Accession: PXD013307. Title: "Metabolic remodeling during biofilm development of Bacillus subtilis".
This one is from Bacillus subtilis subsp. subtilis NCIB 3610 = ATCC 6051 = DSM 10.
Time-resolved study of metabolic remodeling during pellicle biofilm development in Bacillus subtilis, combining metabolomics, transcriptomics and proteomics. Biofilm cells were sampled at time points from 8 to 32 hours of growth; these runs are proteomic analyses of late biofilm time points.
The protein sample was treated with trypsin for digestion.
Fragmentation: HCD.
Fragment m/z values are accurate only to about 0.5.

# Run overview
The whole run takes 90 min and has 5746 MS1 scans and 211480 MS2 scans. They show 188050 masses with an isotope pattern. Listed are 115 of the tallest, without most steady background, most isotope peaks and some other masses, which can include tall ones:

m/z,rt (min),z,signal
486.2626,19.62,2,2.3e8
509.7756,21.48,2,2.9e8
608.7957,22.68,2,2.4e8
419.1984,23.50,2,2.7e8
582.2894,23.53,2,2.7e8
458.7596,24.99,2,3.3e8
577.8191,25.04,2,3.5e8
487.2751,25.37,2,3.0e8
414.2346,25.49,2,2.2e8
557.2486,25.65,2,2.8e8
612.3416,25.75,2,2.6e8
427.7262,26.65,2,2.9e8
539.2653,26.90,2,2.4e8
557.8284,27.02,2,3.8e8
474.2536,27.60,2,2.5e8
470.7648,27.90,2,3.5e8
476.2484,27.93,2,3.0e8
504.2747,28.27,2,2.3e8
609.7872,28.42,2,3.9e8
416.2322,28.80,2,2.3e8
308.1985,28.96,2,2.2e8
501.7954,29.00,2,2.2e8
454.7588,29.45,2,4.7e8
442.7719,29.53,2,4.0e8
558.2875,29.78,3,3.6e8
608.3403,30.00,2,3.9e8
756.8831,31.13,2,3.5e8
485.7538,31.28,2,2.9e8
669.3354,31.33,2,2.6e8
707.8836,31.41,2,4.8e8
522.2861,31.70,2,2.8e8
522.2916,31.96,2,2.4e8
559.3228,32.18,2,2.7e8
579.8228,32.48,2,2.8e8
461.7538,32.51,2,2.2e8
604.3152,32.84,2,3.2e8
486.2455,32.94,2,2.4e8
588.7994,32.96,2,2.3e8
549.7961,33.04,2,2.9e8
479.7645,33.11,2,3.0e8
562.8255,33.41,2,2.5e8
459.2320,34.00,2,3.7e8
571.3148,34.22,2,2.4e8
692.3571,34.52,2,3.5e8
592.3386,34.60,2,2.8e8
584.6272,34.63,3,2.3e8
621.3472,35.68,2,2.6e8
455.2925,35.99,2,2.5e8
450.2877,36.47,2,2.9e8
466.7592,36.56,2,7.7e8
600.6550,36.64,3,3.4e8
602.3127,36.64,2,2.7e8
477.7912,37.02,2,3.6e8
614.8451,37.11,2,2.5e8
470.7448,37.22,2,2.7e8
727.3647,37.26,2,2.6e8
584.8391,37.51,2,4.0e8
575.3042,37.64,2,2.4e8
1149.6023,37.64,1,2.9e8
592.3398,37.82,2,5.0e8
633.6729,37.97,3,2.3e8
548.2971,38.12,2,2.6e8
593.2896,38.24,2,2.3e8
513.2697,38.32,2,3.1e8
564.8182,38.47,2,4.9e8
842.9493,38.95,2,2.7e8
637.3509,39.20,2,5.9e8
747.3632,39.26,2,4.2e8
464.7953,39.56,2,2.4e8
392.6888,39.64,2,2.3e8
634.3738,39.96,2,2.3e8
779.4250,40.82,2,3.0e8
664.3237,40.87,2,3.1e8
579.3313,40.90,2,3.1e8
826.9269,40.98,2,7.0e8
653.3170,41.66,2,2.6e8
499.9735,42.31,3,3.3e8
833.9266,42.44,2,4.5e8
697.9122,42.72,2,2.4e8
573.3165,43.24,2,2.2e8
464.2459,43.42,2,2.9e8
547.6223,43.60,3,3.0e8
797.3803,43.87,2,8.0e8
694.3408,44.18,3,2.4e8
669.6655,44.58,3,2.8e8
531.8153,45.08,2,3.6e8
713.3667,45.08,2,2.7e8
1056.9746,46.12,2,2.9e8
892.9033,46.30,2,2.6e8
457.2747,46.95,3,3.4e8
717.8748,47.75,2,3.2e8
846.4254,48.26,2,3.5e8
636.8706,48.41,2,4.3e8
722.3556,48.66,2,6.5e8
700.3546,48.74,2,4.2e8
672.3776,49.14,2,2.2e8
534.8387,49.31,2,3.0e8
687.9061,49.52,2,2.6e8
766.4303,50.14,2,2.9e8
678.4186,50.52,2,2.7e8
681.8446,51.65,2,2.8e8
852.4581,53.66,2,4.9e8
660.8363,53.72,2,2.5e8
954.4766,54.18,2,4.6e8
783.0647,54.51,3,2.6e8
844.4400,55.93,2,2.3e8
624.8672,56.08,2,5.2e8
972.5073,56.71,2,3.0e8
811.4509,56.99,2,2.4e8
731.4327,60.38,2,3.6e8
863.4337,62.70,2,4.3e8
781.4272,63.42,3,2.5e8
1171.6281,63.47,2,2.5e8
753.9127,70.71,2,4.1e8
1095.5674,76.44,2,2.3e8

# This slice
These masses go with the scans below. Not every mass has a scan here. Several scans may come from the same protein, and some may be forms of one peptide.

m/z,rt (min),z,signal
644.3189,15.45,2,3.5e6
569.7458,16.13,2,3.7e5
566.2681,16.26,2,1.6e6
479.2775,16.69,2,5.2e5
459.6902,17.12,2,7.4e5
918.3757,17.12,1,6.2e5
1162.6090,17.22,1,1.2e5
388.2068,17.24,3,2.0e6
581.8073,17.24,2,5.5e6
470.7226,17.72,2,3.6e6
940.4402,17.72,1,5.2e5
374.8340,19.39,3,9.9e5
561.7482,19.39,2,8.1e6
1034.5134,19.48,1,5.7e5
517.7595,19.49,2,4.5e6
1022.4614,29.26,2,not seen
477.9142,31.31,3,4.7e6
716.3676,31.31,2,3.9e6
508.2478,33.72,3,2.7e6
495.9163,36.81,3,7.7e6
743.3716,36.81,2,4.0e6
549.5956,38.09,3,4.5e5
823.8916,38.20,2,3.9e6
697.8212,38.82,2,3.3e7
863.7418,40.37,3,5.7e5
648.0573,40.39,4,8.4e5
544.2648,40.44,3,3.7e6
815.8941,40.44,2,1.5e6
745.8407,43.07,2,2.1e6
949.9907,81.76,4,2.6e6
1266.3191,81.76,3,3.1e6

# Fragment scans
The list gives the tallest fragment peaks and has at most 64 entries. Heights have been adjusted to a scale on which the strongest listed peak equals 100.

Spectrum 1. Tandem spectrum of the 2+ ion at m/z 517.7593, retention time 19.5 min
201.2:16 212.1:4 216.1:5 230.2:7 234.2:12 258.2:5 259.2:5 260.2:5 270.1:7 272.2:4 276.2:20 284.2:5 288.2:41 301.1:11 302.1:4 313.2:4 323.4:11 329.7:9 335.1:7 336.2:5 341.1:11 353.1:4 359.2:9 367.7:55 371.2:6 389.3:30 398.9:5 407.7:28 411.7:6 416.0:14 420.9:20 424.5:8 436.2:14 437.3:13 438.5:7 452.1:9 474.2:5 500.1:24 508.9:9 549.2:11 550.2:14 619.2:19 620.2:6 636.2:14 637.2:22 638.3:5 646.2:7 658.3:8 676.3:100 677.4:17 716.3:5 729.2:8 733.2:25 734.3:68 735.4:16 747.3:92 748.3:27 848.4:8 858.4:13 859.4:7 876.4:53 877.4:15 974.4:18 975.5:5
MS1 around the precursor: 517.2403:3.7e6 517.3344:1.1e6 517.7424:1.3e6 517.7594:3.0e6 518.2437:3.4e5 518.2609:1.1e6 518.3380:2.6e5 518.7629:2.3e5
ID: SAEAGTELTR (secure, 99%)
Source protein: Protein LiaH (liaH, O32201)
Peak annotations: 276.2 y2, 389.3 y3, 619.2 y5, 676.3 y6, 747.3 y7, 876.4 y8, 474.2 y9²⁺, 288.2 b3, 359.2 b4, 416.0 b5, 646.2 b7, 258.2 y2-H2O, 259.2 y2-NH3, 371.2 y3-H2O, 658.3 y6-H2O, 729.2 y7-H2O, 858.4 y8-H2O, 270.1 b3-H2O, 341.1 b4-H2O, 260.2 a3, 508.9 prec-H2O²⁺, 620.2 y5 M+1, 677.4 y6 M+1, 748.3 y7 M+1, 877.4 y8 M+1

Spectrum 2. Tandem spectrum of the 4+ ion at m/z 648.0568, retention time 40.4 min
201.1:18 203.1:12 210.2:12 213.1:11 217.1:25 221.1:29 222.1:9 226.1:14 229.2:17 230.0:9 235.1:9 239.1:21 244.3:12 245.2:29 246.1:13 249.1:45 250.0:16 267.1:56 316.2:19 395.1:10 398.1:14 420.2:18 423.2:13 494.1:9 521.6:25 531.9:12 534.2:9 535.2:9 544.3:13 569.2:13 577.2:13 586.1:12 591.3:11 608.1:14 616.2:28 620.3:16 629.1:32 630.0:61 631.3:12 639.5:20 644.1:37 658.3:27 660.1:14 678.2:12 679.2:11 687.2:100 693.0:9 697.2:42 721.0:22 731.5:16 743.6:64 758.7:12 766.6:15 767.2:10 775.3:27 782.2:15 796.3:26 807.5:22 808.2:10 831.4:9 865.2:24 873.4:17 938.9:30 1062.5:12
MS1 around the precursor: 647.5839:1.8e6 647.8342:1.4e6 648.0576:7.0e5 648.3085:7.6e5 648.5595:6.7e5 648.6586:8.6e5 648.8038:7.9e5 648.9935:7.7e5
ID: EHMNTTFDKIDSESAYREFLR (secure, 99%)
Source protein: Protein LiaH (liaH, O32201)
Peak annotations: 629.1 y10²⁺, 687.2 y11²⁺, 743.6 y12²⁺, 807.5 y13²⁺, 865.2 y14²⁺, 938.9 y15²⁺, 267.1 b2, 398.1 b3, 249.1 b2-H2O, 494.1 b4-H2O, 697.2 b6-NH3, 239.1 a2, 775.3 y19³⁺ or b13²⁺

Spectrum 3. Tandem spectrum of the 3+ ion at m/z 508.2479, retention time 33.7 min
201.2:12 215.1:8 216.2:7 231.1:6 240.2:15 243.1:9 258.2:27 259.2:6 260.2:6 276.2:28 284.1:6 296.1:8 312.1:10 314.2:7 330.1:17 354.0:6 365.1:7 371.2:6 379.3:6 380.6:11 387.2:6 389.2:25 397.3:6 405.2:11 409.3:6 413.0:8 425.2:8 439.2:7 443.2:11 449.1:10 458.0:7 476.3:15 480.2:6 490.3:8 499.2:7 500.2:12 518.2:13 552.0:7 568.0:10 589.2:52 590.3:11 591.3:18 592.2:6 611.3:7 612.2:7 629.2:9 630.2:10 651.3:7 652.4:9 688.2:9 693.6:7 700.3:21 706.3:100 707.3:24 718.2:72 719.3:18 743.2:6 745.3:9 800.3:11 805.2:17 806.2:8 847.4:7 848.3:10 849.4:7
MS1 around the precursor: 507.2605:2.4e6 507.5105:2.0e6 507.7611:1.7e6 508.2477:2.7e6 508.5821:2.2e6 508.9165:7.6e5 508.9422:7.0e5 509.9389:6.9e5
ID: KEFADDVEAEIEK (secure, 99%)
Source protein: Protein LiaH (liaH, O32201)
Peak annotations: 276.2 y2, 389.2 y3, 518.2 y4, 589.2 y5, 718.2 y6, 409.3 y7²⁺, 258.2 b2, 405.2 b3, 476.3 b4, 591.3 b5, 296.1 b5²⁺, 706.3 b6, 805.2 b7, 568.0 b10²⁺, 371.2 y3-H2O, 240.2 b2-H2O, 387.2 b3-H2O, 590.3 y5 M+1, 592.2 b5 M+1, 707.3 b6 M+1, 719.3 y6 M+1, 806.2 b7 M+1

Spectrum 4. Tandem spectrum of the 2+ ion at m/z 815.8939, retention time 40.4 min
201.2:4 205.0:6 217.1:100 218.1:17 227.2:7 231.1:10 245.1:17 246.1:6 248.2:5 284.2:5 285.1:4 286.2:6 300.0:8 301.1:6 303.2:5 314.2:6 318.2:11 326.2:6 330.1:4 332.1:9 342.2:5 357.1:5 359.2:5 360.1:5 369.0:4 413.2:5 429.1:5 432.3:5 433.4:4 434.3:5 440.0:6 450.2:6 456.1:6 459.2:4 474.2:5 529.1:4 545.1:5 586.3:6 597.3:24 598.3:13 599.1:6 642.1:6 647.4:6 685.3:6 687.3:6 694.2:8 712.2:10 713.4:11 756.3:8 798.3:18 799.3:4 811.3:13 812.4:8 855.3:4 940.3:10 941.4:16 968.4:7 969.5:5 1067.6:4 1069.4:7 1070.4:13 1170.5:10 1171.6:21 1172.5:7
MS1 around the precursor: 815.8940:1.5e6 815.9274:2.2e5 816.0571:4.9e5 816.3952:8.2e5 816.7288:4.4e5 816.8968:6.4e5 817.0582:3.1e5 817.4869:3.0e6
ID: MISETEEVDFFKR (secure, 99%)
Source protein: Uncharacterized protein YmcA (ymcA, O31779)
Peak annotations: 303.2 y2, 450.2 y3, 597.3 y4, 712.2 y5, 811.3 y6, 940.3 y7, 1069.4 y8, 1170.5 y9, 245.1 b2, 332.1 b3, 286.2 y2-NH3, 227.2 b2-H2O, 217.1 a2, 694.2 y11²⁺ or y5-H2O, 812.4 y6 M+1

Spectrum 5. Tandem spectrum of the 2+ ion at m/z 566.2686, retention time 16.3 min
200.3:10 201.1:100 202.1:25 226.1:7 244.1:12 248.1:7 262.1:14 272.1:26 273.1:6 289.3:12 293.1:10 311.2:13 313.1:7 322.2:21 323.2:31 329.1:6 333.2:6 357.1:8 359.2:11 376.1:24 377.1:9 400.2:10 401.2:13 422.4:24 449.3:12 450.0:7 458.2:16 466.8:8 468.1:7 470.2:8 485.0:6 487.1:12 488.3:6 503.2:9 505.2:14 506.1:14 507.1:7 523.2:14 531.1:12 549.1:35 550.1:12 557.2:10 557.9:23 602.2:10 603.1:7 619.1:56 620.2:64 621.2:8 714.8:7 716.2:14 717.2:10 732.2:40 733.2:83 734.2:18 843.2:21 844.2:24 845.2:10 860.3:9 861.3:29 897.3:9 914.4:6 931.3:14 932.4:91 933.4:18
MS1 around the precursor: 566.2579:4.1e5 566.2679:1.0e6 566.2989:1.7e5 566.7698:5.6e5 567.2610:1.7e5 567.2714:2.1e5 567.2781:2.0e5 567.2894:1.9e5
ID: AEAQINENDK (secure, 99%)
Source protein: Uncharacterized protein YmcA (ymcA, O31779)
Peak annotations: 262.1 y2, 376.1 y3, 505.2 y4, 619.1 y5, 732.2 y6, 860.3 y7, 931.3 y8, 201.1 b2, 272.1 b3, 400.2 b4, 602.2 y5-NH3, 914.4 y8-NH3, 244.1 a3 or y2-H2O, 557.2 prec-H2O²⁺, 377.1 y3 M+1

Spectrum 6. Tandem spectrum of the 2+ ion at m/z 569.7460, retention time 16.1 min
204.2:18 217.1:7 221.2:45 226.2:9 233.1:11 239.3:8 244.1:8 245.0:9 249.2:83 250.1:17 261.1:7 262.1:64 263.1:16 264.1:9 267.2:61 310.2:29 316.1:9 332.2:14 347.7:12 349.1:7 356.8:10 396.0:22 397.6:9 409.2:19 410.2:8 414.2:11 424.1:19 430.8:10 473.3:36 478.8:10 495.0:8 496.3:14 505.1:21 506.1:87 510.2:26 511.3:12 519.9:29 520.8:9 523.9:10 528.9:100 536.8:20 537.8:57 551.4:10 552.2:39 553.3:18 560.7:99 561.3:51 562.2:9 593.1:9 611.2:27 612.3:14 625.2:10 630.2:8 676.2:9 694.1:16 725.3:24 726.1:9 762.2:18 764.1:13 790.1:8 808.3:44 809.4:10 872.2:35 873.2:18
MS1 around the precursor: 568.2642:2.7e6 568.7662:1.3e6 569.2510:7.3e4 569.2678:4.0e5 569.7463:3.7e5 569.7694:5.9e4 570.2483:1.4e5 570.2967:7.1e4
ID: EHM(+15.99)NTTFDK (secure, 99%)
Source protein: Protein LiaH (liaH, O32201)
Peak annotations: 262.1 y2, 409.2 y3, 510.2 y4, 725.3 y6, 872.2 y7, 267.2 b2, 414.2 b3, 244.1 y2-H2O, 239.3 a2, 611.2 y5 or b5-H2O, 560.7 prec-H2O²⁺, 873.2 y7 M+1

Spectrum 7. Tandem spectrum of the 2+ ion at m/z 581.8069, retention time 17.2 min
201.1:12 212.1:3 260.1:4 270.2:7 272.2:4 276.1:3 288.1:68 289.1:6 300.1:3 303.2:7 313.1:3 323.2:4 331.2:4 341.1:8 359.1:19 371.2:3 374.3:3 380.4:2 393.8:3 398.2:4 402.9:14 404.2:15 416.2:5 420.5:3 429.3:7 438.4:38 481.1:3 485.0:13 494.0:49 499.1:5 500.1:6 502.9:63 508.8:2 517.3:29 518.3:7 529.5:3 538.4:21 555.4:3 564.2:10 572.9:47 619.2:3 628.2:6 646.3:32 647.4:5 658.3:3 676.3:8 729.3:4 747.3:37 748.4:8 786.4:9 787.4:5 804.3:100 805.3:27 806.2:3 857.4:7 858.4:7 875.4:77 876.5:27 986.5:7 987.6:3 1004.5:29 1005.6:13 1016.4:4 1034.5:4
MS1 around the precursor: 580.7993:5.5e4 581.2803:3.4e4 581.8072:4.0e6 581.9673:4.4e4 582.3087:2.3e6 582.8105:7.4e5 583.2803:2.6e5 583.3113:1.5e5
Against scan 1, the neutral mass is about 128.10 Da heavier. Shared peaks include scan 1's b3, b4 and b5. Moved by the same mass: scan 1's y2 to 404.2 (y3 here), y5 to 747.3 (y6 here), y6 to 804.3 (y7 here), y7 to 875.4 (y8 here), y8 to 1004.5 (y9 here).
ID: SAEAGTELTRK (secure, 99%)
Source protein: Protein LiaH (liaH, O32201)
Peak annotations: 303.2 y2, 404.2 y3, 646.3 y5, 747.3 y6, 804.3 y7, 402.9 y7²⁺, 875.4 y8, 438.4 y8²⁺, 1004.5 y9, 502.9 y9²⁺, 538.4 y10²⁺, 288.1 b3, 359.1 b4, 416.2 b5, 1016.4 b10, 729.3 y6-H2O, 786.4 y7-H2O, 858.4 y8-NH3, 986.5 y9-H2O, 494.0 y9-H2O²⁺, 270.2 b3-H2O, 341.1 b4-H2O, 398.2 b5-H2O, 499.1 b6-H2O, 628.2 b7-H2O, 260.1 a3, 331.2 a4, 517.3 y4 or b6, 572.9 prec-H2O²⁺, 647.4 y5 M+1, 748.4 y6 M+1, 805.3 y7 M+1, 876.5 y8 M+1, 1005.6 y9 M+1

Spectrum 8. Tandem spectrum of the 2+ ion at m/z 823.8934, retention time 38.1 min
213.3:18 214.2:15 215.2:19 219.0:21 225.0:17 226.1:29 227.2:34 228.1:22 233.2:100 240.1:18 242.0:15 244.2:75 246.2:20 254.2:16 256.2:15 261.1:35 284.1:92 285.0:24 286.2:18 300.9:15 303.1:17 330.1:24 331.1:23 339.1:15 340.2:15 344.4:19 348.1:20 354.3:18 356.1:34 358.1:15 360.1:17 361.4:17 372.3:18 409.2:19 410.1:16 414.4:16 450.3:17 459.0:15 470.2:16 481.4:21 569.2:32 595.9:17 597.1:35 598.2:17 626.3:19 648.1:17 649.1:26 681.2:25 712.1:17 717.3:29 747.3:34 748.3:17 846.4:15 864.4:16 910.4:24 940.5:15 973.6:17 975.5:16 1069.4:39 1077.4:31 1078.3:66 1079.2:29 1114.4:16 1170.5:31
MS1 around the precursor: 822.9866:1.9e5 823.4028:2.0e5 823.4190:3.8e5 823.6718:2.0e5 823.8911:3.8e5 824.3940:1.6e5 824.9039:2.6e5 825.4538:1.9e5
Relative to scan 4, this peptide measures about 16.00 Da heavier. Shared peaks include that scan's y2, y3, y4, y5, y7, y8 and y9. Moved by the same mass: scan 4's b2 to 261.1, b3 to 348.1.
ID: M(+15.99)ISETEEVDFFKR (secure, 99%)
Source protein: Uncharacterized protein YmcA (ymcA, O31779)
Peak annotations: 303.1 y2, 450.3 y3, 597.1 y4, 712.1 y5, 940.5 y7, 1069.4 y8, 1170.5 y9, 261.1 b2, 348.1 b3, 330.1 b3-H2O, 459.0 b4-H2O, 233.2 a2, 598.2 y4 M+1

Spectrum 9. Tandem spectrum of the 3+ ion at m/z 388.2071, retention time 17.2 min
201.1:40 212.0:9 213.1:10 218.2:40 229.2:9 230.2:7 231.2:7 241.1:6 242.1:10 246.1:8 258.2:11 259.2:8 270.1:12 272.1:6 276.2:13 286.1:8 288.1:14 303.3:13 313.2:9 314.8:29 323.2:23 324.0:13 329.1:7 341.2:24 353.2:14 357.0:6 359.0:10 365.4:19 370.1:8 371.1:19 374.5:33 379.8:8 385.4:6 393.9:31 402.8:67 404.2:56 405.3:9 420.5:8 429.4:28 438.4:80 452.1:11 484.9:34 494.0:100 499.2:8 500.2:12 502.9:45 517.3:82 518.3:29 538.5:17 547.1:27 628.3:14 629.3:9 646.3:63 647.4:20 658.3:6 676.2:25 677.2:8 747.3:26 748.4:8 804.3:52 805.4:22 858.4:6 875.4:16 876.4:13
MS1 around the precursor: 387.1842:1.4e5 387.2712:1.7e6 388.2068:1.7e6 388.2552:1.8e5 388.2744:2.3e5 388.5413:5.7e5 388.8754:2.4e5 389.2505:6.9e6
The same neutral mass as scan 7, at another charge and at about the same time. Recurring here: that scan's y3, y6, y7, y7²⁺, y8, y8²⁺, y9²⁺ and y10²⁺.
ID: SAEAGTELTRK (secure, 99%)
Source protein: Protein LiaH (liaH, O32201)
Peak annotations: 303.3 y2, 404.2 y3, 517.3 y4, 747.3 y6, 374.5 y6²⁺, 804.3 y7, 402.8 y7²⁺, 875.4 y8, 438.4 y8²⁺, 502.9 y9²⁺, 538.5 y10²⁺, 288.1 b3, 359.0 b4, 286.1 y2-NH3, 858.4 y8-NH3, 270.1 b3-H2O, 341.2 b4-H2O, 314.8 b7-H2O²⁺ or y5-H2O²⁺, 324.0 y5²⁺ or b7²⁺, 499.2 y4-H2O or b6-H2O, 646.3 y5 or b7, 405.3 y3 M+1, 518.3 y4 M+1, 748.4 y6 M+1, 805.4 y7 M+1

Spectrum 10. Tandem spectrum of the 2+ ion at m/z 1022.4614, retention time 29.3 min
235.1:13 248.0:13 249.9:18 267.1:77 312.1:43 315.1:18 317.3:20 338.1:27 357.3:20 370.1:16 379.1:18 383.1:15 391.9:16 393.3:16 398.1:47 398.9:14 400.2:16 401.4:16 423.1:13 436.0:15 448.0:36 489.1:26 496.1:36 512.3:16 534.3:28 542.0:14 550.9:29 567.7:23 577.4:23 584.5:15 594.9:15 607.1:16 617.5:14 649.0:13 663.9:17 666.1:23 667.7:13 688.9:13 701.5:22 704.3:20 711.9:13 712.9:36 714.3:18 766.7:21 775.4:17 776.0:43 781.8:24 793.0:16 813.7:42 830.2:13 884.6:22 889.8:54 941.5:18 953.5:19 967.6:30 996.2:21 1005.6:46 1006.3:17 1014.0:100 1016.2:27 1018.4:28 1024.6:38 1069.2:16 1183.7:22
ID: EHMNTTFDKIDSESAYR (secure, 99%)
Source protein: Protein LiaH (liaH, O32201)
Peak annotations: 338.1 y2, 496.1 y4, 1183.7 y10, 889.8 y15²⁺, 267.1 b2, 398.1 b3, 512.3 b4, 714.3 b6, 370.1 a3

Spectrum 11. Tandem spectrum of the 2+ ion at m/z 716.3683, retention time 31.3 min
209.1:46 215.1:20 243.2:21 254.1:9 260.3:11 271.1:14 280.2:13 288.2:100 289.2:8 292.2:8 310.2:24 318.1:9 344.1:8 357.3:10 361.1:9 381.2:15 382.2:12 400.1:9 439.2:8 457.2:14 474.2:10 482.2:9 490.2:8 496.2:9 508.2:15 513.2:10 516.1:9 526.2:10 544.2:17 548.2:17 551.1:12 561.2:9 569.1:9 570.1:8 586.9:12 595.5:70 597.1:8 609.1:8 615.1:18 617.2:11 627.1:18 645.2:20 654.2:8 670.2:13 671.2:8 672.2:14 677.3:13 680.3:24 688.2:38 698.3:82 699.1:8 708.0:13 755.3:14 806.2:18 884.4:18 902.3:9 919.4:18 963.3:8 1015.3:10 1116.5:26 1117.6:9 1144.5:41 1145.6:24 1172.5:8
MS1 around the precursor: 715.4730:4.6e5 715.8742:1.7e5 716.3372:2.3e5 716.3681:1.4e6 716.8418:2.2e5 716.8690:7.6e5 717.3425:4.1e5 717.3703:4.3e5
ID: IENRIEEMEIR (secure, 99%)
Source protein: Protein LiaH (liaH, O32201)
Peak annotations: 288.2 y2, 548.2 y4, 677.3 y5, 806.2 y6, 919.4 y7, 595.5 y9²⁺, 243.2 b2, 513.2 b4, 755.3 b6, 884.4 b7, 1015.3 b8, 1144.5 b9, 271.1 y2-NH3, 1172.5 y9-NH3, 496.2 b4-NH3, 215.1 a2, 1116.5 a9, 1145.6 b9 M+1

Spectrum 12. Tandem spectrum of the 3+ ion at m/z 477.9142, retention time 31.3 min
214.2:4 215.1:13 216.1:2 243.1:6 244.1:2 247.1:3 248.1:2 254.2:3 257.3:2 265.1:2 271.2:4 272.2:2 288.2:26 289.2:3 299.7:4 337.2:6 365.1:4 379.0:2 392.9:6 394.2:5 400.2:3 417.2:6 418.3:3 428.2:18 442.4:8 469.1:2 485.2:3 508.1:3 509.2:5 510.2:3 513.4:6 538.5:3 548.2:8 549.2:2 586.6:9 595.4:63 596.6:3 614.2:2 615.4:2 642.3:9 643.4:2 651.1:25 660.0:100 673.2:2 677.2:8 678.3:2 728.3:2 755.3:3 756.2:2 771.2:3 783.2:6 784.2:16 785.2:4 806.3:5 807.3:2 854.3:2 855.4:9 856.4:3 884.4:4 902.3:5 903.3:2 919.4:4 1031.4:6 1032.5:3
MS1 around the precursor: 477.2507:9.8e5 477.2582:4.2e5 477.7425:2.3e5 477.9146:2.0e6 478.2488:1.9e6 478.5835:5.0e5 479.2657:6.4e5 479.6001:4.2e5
The same neutral mass as scan 11, at another charge and at about the same time. Recurring here: that scan's b6, b7, y2, y4, y5, y6, y7 and y9²⁺.
ID: IENRIEEMEIR (secure, 99%)
Source protein: Protein LiaH (liaH, O32201)
Peak annotations: 288.2 y2, 417.2 y3, 548.2 y4, 677.2 y5, 806.3 y6, 919.4 y7, 595.4 y9²⁺, 660.0 y10²⁺, 243.1 b2, 513.4 b4, 755.3 b6, 884.4 b7, 400.2 y3-NH3, 215.1 a2, 586.6 y9-H2O²⁺ or y9-NH3²⁺, 651.1 y10-H2O²⁺ or y10-NH3²⁺, 549.2 y4 M+1, 678.3 y5 M+1, 807.3 y6 M+1

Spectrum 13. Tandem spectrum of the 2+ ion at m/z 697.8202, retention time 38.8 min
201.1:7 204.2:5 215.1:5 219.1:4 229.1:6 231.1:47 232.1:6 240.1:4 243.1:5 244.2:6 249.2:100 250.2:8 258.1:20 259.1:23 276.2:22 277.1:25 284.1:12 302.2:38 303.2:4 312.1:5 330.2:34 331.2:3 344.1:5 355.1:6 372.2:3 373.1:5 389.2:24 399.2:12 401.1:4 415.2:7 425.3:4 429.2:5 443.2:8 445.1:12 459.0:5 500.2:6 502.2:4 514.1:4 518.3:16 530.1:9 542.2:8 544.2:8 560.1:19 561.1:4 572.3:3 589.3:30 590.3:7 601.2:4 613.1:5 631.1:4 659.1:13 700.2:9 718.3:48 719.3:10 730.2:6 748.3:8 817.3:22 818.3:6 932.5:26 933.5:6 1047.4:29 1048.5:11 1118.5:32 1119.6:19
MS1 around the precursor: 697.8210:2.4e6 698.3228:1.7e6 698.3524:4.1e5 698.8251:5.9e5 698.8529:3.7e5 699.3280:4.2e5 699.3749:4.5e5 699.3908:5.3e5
Compared with scan 3, this peptide measures about 128.10 Da lighter. Shared peaks include scan 3's y2, y3, y4, y5 and y6. Shifted by that mass: scan 3's b3 to 277.1 (b2 here).
ID: EFADDVEAEIEK (secure, 99%)
Source protein: Protein LiaH (liaH, O32201)
Peak annotations: 276.2 y2, 389.2 y3, 518.3 y4, 589.3 y5, 718.3 y6, 817.3 y7, 932.5 y8, 1047.4 y9, 1118.5 y10, 277.1 b2, 258.1 y2-H2O, 372.2 y3-NH3, 500.2 y4-H2O, 572.3 y5-NH3, 330.2 b3-H2O, 445.1 b4-H2O, 560.1 b5-H2O, 249.2 a2, 259.1 b2-H2O or y2-NH3, 590.3 y5 M+1, 719.3 y6 M+1, 818.3 y7 M+1, 933.5 y8 M+1, 1048.5 y9 M+1, 1119.6 y10 M+1

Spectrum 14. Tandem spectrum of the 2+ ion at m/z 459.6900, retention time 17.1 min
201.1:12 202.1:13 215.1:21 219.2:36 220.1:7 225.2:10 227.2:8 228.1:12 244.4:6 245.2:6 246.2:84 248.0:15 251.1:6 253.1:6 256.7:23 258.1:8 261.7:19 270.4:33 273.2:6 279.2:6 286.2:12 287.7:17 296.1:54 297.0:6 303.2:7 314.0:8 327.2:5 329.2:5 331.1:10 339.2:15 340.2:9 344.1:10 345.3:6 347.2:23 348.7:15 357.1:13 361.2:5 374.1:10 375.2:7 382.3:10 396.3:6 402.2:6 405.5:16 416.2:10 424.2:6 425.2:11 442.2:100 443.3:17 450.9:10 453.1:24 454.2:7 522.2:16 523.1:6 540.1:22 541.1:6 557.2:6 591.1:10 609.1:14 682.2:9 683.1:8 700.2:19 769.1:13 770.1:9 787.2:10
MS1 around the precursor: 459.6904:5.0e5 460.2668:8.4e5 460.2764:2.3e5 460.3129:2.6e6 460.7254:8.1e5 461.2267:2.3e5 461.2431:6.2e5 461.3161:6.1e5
ID: HSNNSC(+57.02)SL (secure, 98%)
Source protein: Uncharacterized protein YmcA (ymcA, O31779)
Peak annotations: 219.2 y2, 225.2 b2, 339.2 b3, 453.1 b4, 540.1 b5, 270.4 b5²⁺, 700.2 b6, 787.2 b7, 201.1 y2-H2O, 361.2 y3-H2O, 522.2 b5-H2O, 682.2 b6-H2O, 769.1 b7-H2O, 425.2 a4, 450.9 prec-H2O²⁺, 454.2 b4 M+1, 541.1 b5 M+1

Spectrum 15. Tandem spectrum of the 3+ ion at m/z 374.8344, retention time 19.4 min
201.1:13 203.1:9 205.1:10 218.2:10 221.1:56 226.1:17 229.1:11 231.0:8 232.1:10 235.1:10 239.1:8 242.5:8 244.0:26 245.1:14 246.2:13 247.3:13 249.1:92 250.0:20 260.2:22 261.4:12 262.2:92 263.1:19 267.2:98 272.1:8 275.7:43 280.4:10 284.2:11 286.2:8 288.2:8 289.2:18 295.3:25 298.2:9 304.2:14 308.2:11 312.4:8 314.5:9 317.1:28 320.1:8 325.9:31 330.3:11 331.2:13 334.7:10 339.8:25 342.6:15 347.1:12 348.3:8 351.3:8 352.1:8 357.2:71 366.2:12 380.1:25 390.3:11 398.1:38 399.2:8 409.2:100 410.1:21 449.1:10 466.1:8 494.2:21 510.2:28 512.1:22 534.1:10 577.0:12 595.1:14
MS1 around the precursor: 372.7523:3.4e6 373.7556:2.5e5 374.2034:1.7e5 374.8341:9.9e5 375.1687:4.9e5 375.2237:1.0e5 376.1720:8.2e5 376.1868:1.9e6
Against scan 6, this peptide measures about 16.00 Da lighter. Recurring here: that scan's b2, y2, y3 and y4. Moved by the same mass: that scan's b3 to 398.1.
ID: EHMNTTFDK (secure, 99%)
Source protein: Protein LiaH (liaH, O32201)
Peak annotations: 262.2 y2, 409.2 y3, 510.2 y4, 267.2 b2, 398.1 b3, 512.1 b4, 249.1 b2-H2O, 239.1 a2, 399.2 b3 M+1, 410.1 y3 M+1

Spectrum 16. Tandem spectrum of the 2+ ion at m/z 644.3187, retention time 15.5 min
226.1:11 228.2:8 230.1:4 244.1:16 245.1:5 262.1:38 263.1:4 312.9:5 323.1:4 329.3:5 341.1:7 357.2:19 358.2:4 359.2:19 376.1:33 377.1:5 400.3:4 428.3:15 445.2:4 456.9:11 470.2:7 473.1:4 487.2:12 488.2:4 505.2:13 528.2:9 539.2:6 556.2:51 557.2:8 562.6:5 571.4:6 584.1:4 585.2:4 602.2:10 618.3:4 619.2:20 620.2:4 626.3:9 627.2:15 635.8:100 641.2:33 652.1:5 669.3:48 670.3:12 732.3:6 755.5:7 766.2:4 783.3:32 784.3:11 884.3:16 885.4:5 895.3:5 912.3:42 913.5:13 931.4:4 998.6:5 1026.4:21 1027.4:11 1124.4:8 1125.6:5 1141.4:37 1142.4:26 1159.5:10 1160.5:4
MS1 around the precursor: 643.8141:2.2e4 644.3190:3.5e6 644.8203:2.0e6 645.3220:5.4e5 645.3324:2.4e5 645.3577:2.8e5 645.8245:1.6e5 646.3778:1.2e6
Compared with scan 5, the neutral mass is about 156.10 Da heavier. The peaks in common include scan 5's y2, y3, y4, y5, y6 and y8. Moved by the same mass: that scan's b2 to 357.2 (b3 here), b3 to 428.3 (b4 here), b4 to 556.2 (b5 here).
ID: RAEAQINENDK (secure, 99%)
Source protein: Uncharacterized protein YmcA (ymcA, O31779)
Peak annotations: 262.1 y2, 376.1 y3, 505.2 y4, 619.2 y5, 732.3 y6, 931.4 y8, 228.2 b2, 357.2 b3, 428.3 b4, 556.2 b5, 669.3 b6, 783.3 b7, 912.3 b8, 456.9 b8²⁺, 1026.4 b9, 1141.4 b10, 244.1 y2-H2O, 359.2 y3-NH3, 487.2 y4-H2O, 602.2 y5-NH3, 539.2 b5-NH3, 895.3 b8-NH3, 1124.4 b10-NH3, 329.3 a3, 400.3 a4, 528.2 a5, 377.1 y3 M+1, 557.2 b5 M+1, 620.2 y5 M+1, 670.3 b6 M+1, 784.3 b7 M+1, 913.5 b8 M+1, 1027.4 b9 M+1, 1125.6 b10-NH3 M+1, 1142.4 b10 M+1

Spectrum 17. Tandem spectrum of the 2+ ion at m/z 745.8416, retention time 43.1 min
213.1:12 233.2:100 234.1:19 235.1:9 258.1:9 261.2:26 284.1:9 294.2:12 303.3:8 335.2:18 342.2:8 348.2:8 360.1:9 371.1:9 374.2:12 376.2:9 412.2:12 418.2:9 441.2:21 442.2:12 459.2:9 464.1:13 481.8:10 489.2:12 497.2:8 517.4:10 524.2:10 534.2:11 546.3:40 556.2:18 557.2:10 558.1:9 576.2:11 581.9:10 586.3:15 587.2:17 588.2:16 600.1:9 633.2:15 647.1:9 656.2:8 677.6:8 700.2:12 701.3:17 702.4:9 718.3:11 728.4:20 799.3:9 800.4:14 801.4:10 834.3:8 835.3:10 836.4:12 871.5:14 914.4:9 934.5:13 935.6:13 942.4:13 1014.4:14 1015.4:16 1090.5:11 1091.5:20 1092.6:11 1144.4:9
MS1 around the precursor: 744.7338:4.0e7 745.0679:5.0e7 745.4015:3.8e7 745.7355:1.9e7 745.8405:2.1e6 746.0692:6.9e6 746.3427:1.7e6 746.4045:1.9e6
Compared with scan 8, the neutral mass is about 156.10 Da lighter. The peaks in common include that scan's b2 and b3. Moved by the same mass: that scan's y3 to 294.2 (y2 here), y4 to 441.2 (y3 here), y5 to 556.2 (y4 here), y9 to 1014.4 (y8 here).
ID: M(+15.99)ISETEEVDFFK (secure, 99%)
Source protein: Uncharacterized protein YmcA (ymcA, O31779)
Peak annotations: 294.2 y2, 441.2 y3, 556.2 y4, 1014.4 y8, 261.2 b2, 348.2 b3, 836.4 b7, 459.2 b4-H2O, 233.2 a2

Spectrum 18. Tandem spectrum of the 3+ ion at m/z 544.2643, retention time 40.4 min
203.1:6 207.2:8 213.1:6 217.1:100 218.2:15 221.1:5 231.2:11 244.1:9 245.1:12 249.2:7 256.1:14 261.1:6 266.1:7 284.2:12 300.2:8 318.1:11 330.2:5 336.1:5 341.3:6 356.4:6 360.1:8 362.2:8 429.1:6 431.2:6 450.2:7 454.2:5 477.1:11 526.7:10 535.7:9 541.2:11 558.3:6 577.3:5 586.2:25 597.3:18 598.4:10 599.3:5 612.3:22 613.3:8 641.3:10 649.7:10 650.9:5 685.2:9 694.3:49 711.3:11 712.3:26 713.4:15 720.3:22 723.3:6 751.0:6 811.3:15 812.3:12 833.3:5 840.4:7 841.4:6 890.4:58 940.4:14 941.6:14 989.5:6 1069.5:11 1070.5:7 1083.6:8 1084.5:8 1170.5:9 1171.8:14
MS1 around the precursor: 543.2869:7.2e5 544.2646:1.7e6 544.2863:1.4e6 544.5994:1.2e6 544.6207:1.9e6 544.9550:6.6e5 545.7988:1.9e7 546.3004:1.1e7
Same neutral mass as scan 4, at another charge and at about the same time. Shared peaks include scan 4's b2, y3, y4, y5, y6, y7, y8 and y9.
ID: MISETEEVDFFKR (secure, 99%)
Source protein: Uncharacterized protein YmcA (ymcA, O31779)
Peak annotations: 450.2 y3, 597.3 y4, 712.3 y5, 811.3 y6, 940.4 y7, 1069.5 y8, 535.7 y8²⁺, 1170.5 y9, 586.2 y9²⁺, 694.3 y11²⁺, 245.1 b2, 641.3 y10-H2O²⁺, 217.1 a2, 720.3 b12-NH3²⁺ or b12-H2O²⁺, 598.4 y4 M+1, 713.4 y5 M+1, 1070.5 y8 M+1

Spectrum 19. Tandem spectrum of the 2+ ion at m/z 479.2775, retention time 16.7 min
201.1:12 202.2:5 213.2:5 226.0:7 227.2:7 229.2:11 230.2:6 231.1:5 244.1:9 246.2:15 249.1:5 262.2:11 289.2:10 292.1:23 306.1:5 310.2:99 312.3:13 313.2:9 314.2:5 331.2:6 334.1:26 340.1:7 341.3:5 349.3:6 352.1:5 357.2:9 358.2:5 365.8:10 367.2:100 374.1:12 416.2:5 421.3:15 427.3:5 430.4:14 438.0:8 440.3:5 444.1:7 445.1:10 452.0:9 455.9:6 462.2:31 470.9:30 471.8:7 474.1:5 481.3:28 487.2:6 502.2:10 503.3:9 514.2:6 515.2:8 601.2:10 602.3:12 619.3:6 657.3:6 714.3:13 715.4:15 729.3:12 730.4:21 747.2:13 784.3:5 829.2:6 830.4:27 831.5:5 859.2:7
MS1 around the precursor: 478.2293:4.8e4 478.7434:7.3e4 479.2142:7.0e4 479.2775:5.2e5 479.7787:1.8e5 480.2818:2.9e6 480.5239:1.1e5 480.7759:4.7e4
ID: KDIVQQAR (secure, 99%)
Source protein: Uncharacterized protein YmcA (ymcA, O31779)
Peak annotations: 246.2 y2, 374.1 y3, 502.2 y4, 601.2 y5, 714.3 y6, 244.1 b2, 357.2 b3, 226.0 b2-H2O, 340.1 b3-NH3

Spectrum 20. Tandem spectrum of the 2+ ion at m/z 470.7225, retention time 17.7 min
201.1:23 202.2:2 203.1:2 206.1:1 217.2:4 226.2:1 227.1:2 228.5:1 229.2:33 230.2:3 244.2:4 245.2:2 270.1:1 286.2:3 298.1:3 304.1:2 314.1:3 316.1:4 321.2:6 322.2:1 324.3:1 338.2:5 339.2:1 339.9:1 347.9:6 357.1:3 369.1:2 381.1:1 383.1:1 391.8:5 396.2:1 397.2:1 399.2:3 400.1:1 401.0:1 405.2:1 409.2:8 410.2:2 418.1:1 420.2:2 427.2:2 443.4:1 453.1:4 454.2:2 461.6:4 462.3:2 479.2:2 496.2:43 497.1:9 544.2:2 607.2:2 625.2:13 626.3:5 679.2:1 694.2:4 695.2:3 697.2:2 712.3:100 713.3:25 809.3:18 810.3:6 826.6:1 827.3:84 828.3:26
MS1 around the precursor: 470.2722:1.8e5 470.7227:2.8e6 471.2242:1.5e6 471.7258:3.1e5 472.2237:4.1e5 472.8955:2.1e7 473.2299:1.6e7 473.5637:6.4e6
ID: IDSESAYR (secure, 99%)
Source protein: Protein LiaH (liaH, O32201)
Peak annotations: 338.2 y2, 409.2 y3, 496.2 y4, 625.2 y5, 712.3 y6, 827.3 y7, 229.2 b2, 316.1 b3, 321.2 y2-NH3, 479.2 y4-NH3, 607.2 y5-H2O, 694.2 y6-H2O, 809.3 y7-H2O, 298.1 b3-H2O, 201.1 a2, 461.6 prec-H2O²⁺, 410.2 y3 M+1, 497.1 y4 M+1, 626.3 y5 M+1, 713.3 y6 M+1, 828.3 y7 M+1

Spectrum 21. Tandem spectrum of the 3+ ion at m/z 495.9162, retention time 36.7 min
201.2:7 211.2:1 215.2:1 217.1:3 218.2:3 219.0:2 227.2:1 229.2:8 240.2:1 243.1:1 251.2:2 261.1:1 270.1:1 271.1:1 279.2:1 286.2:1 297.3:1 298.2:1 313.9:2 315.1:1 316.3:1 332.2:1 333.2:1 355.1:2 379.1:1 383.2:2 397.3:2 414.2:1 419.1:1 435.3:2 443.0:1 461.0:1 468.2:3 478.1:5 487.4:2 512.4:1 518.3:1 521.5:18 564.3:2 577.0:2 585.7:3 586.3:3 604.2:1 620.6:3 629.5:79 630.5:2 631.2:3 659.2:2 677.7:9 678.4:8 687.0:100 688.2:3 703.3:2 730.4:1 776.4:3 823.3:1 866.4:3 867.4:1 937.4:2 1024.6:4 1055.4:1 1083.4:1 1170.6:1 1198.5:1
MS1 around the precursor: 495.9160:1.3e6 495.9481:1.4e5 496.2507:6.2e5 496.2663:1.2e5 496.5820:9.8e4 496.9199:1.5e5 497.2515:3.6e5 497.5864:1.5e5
ID: IDSESAYREFLR (secure, 99%)
Source protein: Protein LiaH (liaH, O32201)
Peak annotations: 435.3 y3, 218.2 y3²⁺, 564.3 y4, 478.1 y7²⁺, 521.5 y8²⁺, 585.7 y9²⁺, 629.5 y10²⁺, 687.0 y11²⁺, 229.2 b2, 866.4 y6-NH3, 937.4 y7-NH3, 1024.6 y8-NH3, 677.7 y11-H2O²⁺, 201.2 a2, 867.4 y6-NH3 M+1

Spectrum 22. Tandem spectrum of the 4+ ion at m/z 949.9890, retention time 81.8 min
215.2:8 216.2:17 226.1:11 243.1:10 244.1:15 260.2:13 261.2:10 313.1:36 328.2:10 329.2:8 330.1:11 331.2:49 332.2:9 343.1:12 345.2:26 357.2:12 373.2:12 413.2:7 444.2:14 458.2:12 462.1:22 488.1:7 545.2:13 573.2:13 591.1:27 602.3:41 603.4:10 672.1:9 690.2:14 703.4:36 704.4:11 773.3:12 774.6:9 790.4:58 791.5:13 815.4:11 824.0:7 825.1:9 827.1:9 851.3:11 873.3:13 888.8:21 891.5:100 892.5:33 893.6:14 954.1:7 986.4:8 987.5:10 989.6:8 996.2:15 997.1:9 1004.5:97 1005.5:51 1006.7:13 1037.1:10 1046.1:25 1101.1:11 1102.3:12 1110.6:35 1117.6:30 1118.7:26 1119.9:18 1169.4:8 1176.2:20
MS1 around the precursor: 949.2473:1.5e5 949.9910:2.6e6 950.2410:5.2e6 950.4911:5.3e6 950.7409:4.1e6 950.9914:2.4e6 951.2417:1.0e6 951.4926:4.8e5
ID: DSQMEVNDLLQLVAHTISNQVTNEIITSTGGDLLK (probable, 90%)
Source protein: Uncharacterized protein YmcA (ymcA, O31779)
Peak annotations: 260.2 y2, 373.2 y3, 488.1 y4, 545.2 y5, 602.3 y6, 703.4 y7, 790.4 y8, 891.5 y9, 1004.5 y10, 1117.6 y11, 331.2 b3, 462.1 b4, 591.1 b5, 690.2 b6, 986.4 y10-H2O, 987.5 y10-NH3, 313.1 b3-H2O, 1046.1 b19-H2O²⁺, 573.2 b5-H2O or b10²⁺, 603.4 y6 M+1, 704.4 y7 M+1, 791.5 y8 M+1, 892.5 y9 M+1, 1005.5 y10 M+1, 1118.7 y11 M+1

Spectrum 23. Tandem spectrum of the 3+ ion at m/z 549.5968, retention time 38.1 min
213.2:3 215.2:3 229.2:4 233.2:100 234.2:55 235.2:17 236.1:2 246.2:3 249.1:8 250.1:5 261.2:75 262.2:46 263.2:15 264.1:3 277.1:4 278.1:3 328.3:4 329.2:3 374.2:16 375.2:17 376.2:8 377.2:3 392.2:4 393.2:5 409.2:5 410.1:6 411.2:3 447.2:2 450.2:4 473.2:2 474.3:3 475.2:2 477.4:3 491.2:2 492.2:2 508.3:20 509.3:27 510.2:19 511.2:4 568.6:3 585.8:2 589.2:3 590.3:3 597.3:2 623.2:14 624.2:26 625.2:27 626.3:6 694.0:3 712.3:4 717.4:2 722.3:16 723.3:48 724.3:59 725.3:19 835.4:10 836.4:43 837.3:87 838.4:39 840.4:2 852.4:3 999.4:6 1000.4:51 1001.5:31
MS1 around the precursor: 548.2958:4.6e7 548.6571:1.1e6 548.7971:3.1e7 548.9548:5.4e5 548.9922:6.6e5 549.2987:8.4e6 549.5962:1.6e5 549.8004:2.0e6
Same neutral mass as scan 8, in a different charge state and at about the same time. Recurring here: scan 8's b2, y3, y4 and y5.
ID: M(+15.99)ISETEEVDFFKR (probable, 95%)
Source protein: Uncharacterized protein YmcA (ymcA, O31779)
Peak annotations: 450.2 y3, 597.3 y4, 712.3 y5, 585.8 y9²⁺, 694.0 y11²⁺, 261.2 b2, 836.4 b7, 233.2 a2

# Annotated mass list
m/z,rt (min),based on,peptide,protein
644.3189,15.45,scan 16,RAEAQINENDK,ymcA
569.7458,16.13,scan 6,EHM(+15.99)NTTFDK,liaH
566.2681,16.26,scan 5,AEAQINENDK,ymcA
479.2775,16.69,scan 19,KDIVQQAR,ymcA
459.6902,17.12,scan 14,HSNNSC(+57.02)SL,ymcA
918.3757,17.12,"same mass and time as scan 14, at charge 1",HSNNSC(+57.02)SL,ymcA
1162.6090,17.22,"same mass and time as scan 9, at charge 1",SAEAGTELTRK,liaH
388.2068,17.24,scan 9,SAEAGTELTRK,liaH
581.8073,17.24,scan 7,SAEAGTELTRK,liaH
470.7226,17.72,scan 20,IDSESAYR,liaH
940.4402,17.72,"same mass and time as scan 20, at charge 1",IDSESAYR,liaH
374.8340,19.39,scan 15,EHMNTTFDK,liaH
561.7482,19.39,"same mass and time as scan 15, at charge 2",EHMNTTFDK,liaH
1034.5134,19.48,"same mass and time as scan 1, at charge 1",SAEAGTELTR,liaH
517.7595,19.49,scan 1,SAEAGTELTR,liaH
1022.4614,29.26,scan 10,EHMNTTFDKIDSESAYR,liaH
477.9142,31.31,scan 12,IENRIEEMEIR,liaH
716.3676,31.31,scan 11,IENRIEEMEIR,liaH
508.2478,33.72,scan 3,KEFADDVEAEIEK,liaH
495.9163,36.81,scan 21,IDSESAYREFLR,liaH
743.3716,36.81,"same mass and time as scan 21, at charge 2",IDSESAYREFLR,liaH
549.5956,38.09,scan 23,M(+15.99)ISETEEVDFFKR,ymcA
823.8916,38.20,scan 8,M(+15.99)ISETEEVDFFKR,ymcA
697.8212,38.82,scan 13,EFADDVEAEIEK,liaH
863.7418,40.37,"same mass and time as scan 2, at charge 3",EHMNTTFDKIDSESAYREFLR,liaH
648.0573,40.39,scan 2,EHMNTTFDKIDSESAYREFLR,liaH
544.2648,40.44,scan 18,MISETEEVDFFKR,ymcA
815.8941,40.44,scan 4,MISETEEVDFFKR,ymcA
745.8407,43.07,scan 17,M(+15.99)ISETEEVDFFK,ymcA
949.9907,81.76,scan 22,DSQMEVNDLLQLVAHTISNQVTNEIITSTGGDLLK,ymcA
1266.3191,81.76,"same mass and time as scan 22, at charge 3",DSQMEVNDLLQLVAHTISNQVTNEIITSTGGDLLK,ymcA

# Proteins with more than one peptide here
- Scans 1, 2, 3, 6, 7, 9, 10, 11, 12, 13, 15, 20 and 21: 10 peptides of Protein LiaH (liaH, O32201). These scans cover residues 149-180 and 186-208 of its 225 residues.
- Scans 4, 5, 8, 14, 16, 17, 18, 19, 22 and 23: 7 peptides of Uncharacterized protein YmcA (ymcA, O31779). These scans cover residues 7-14, 19-41, 93-127 and 136-143 of its 143 residues.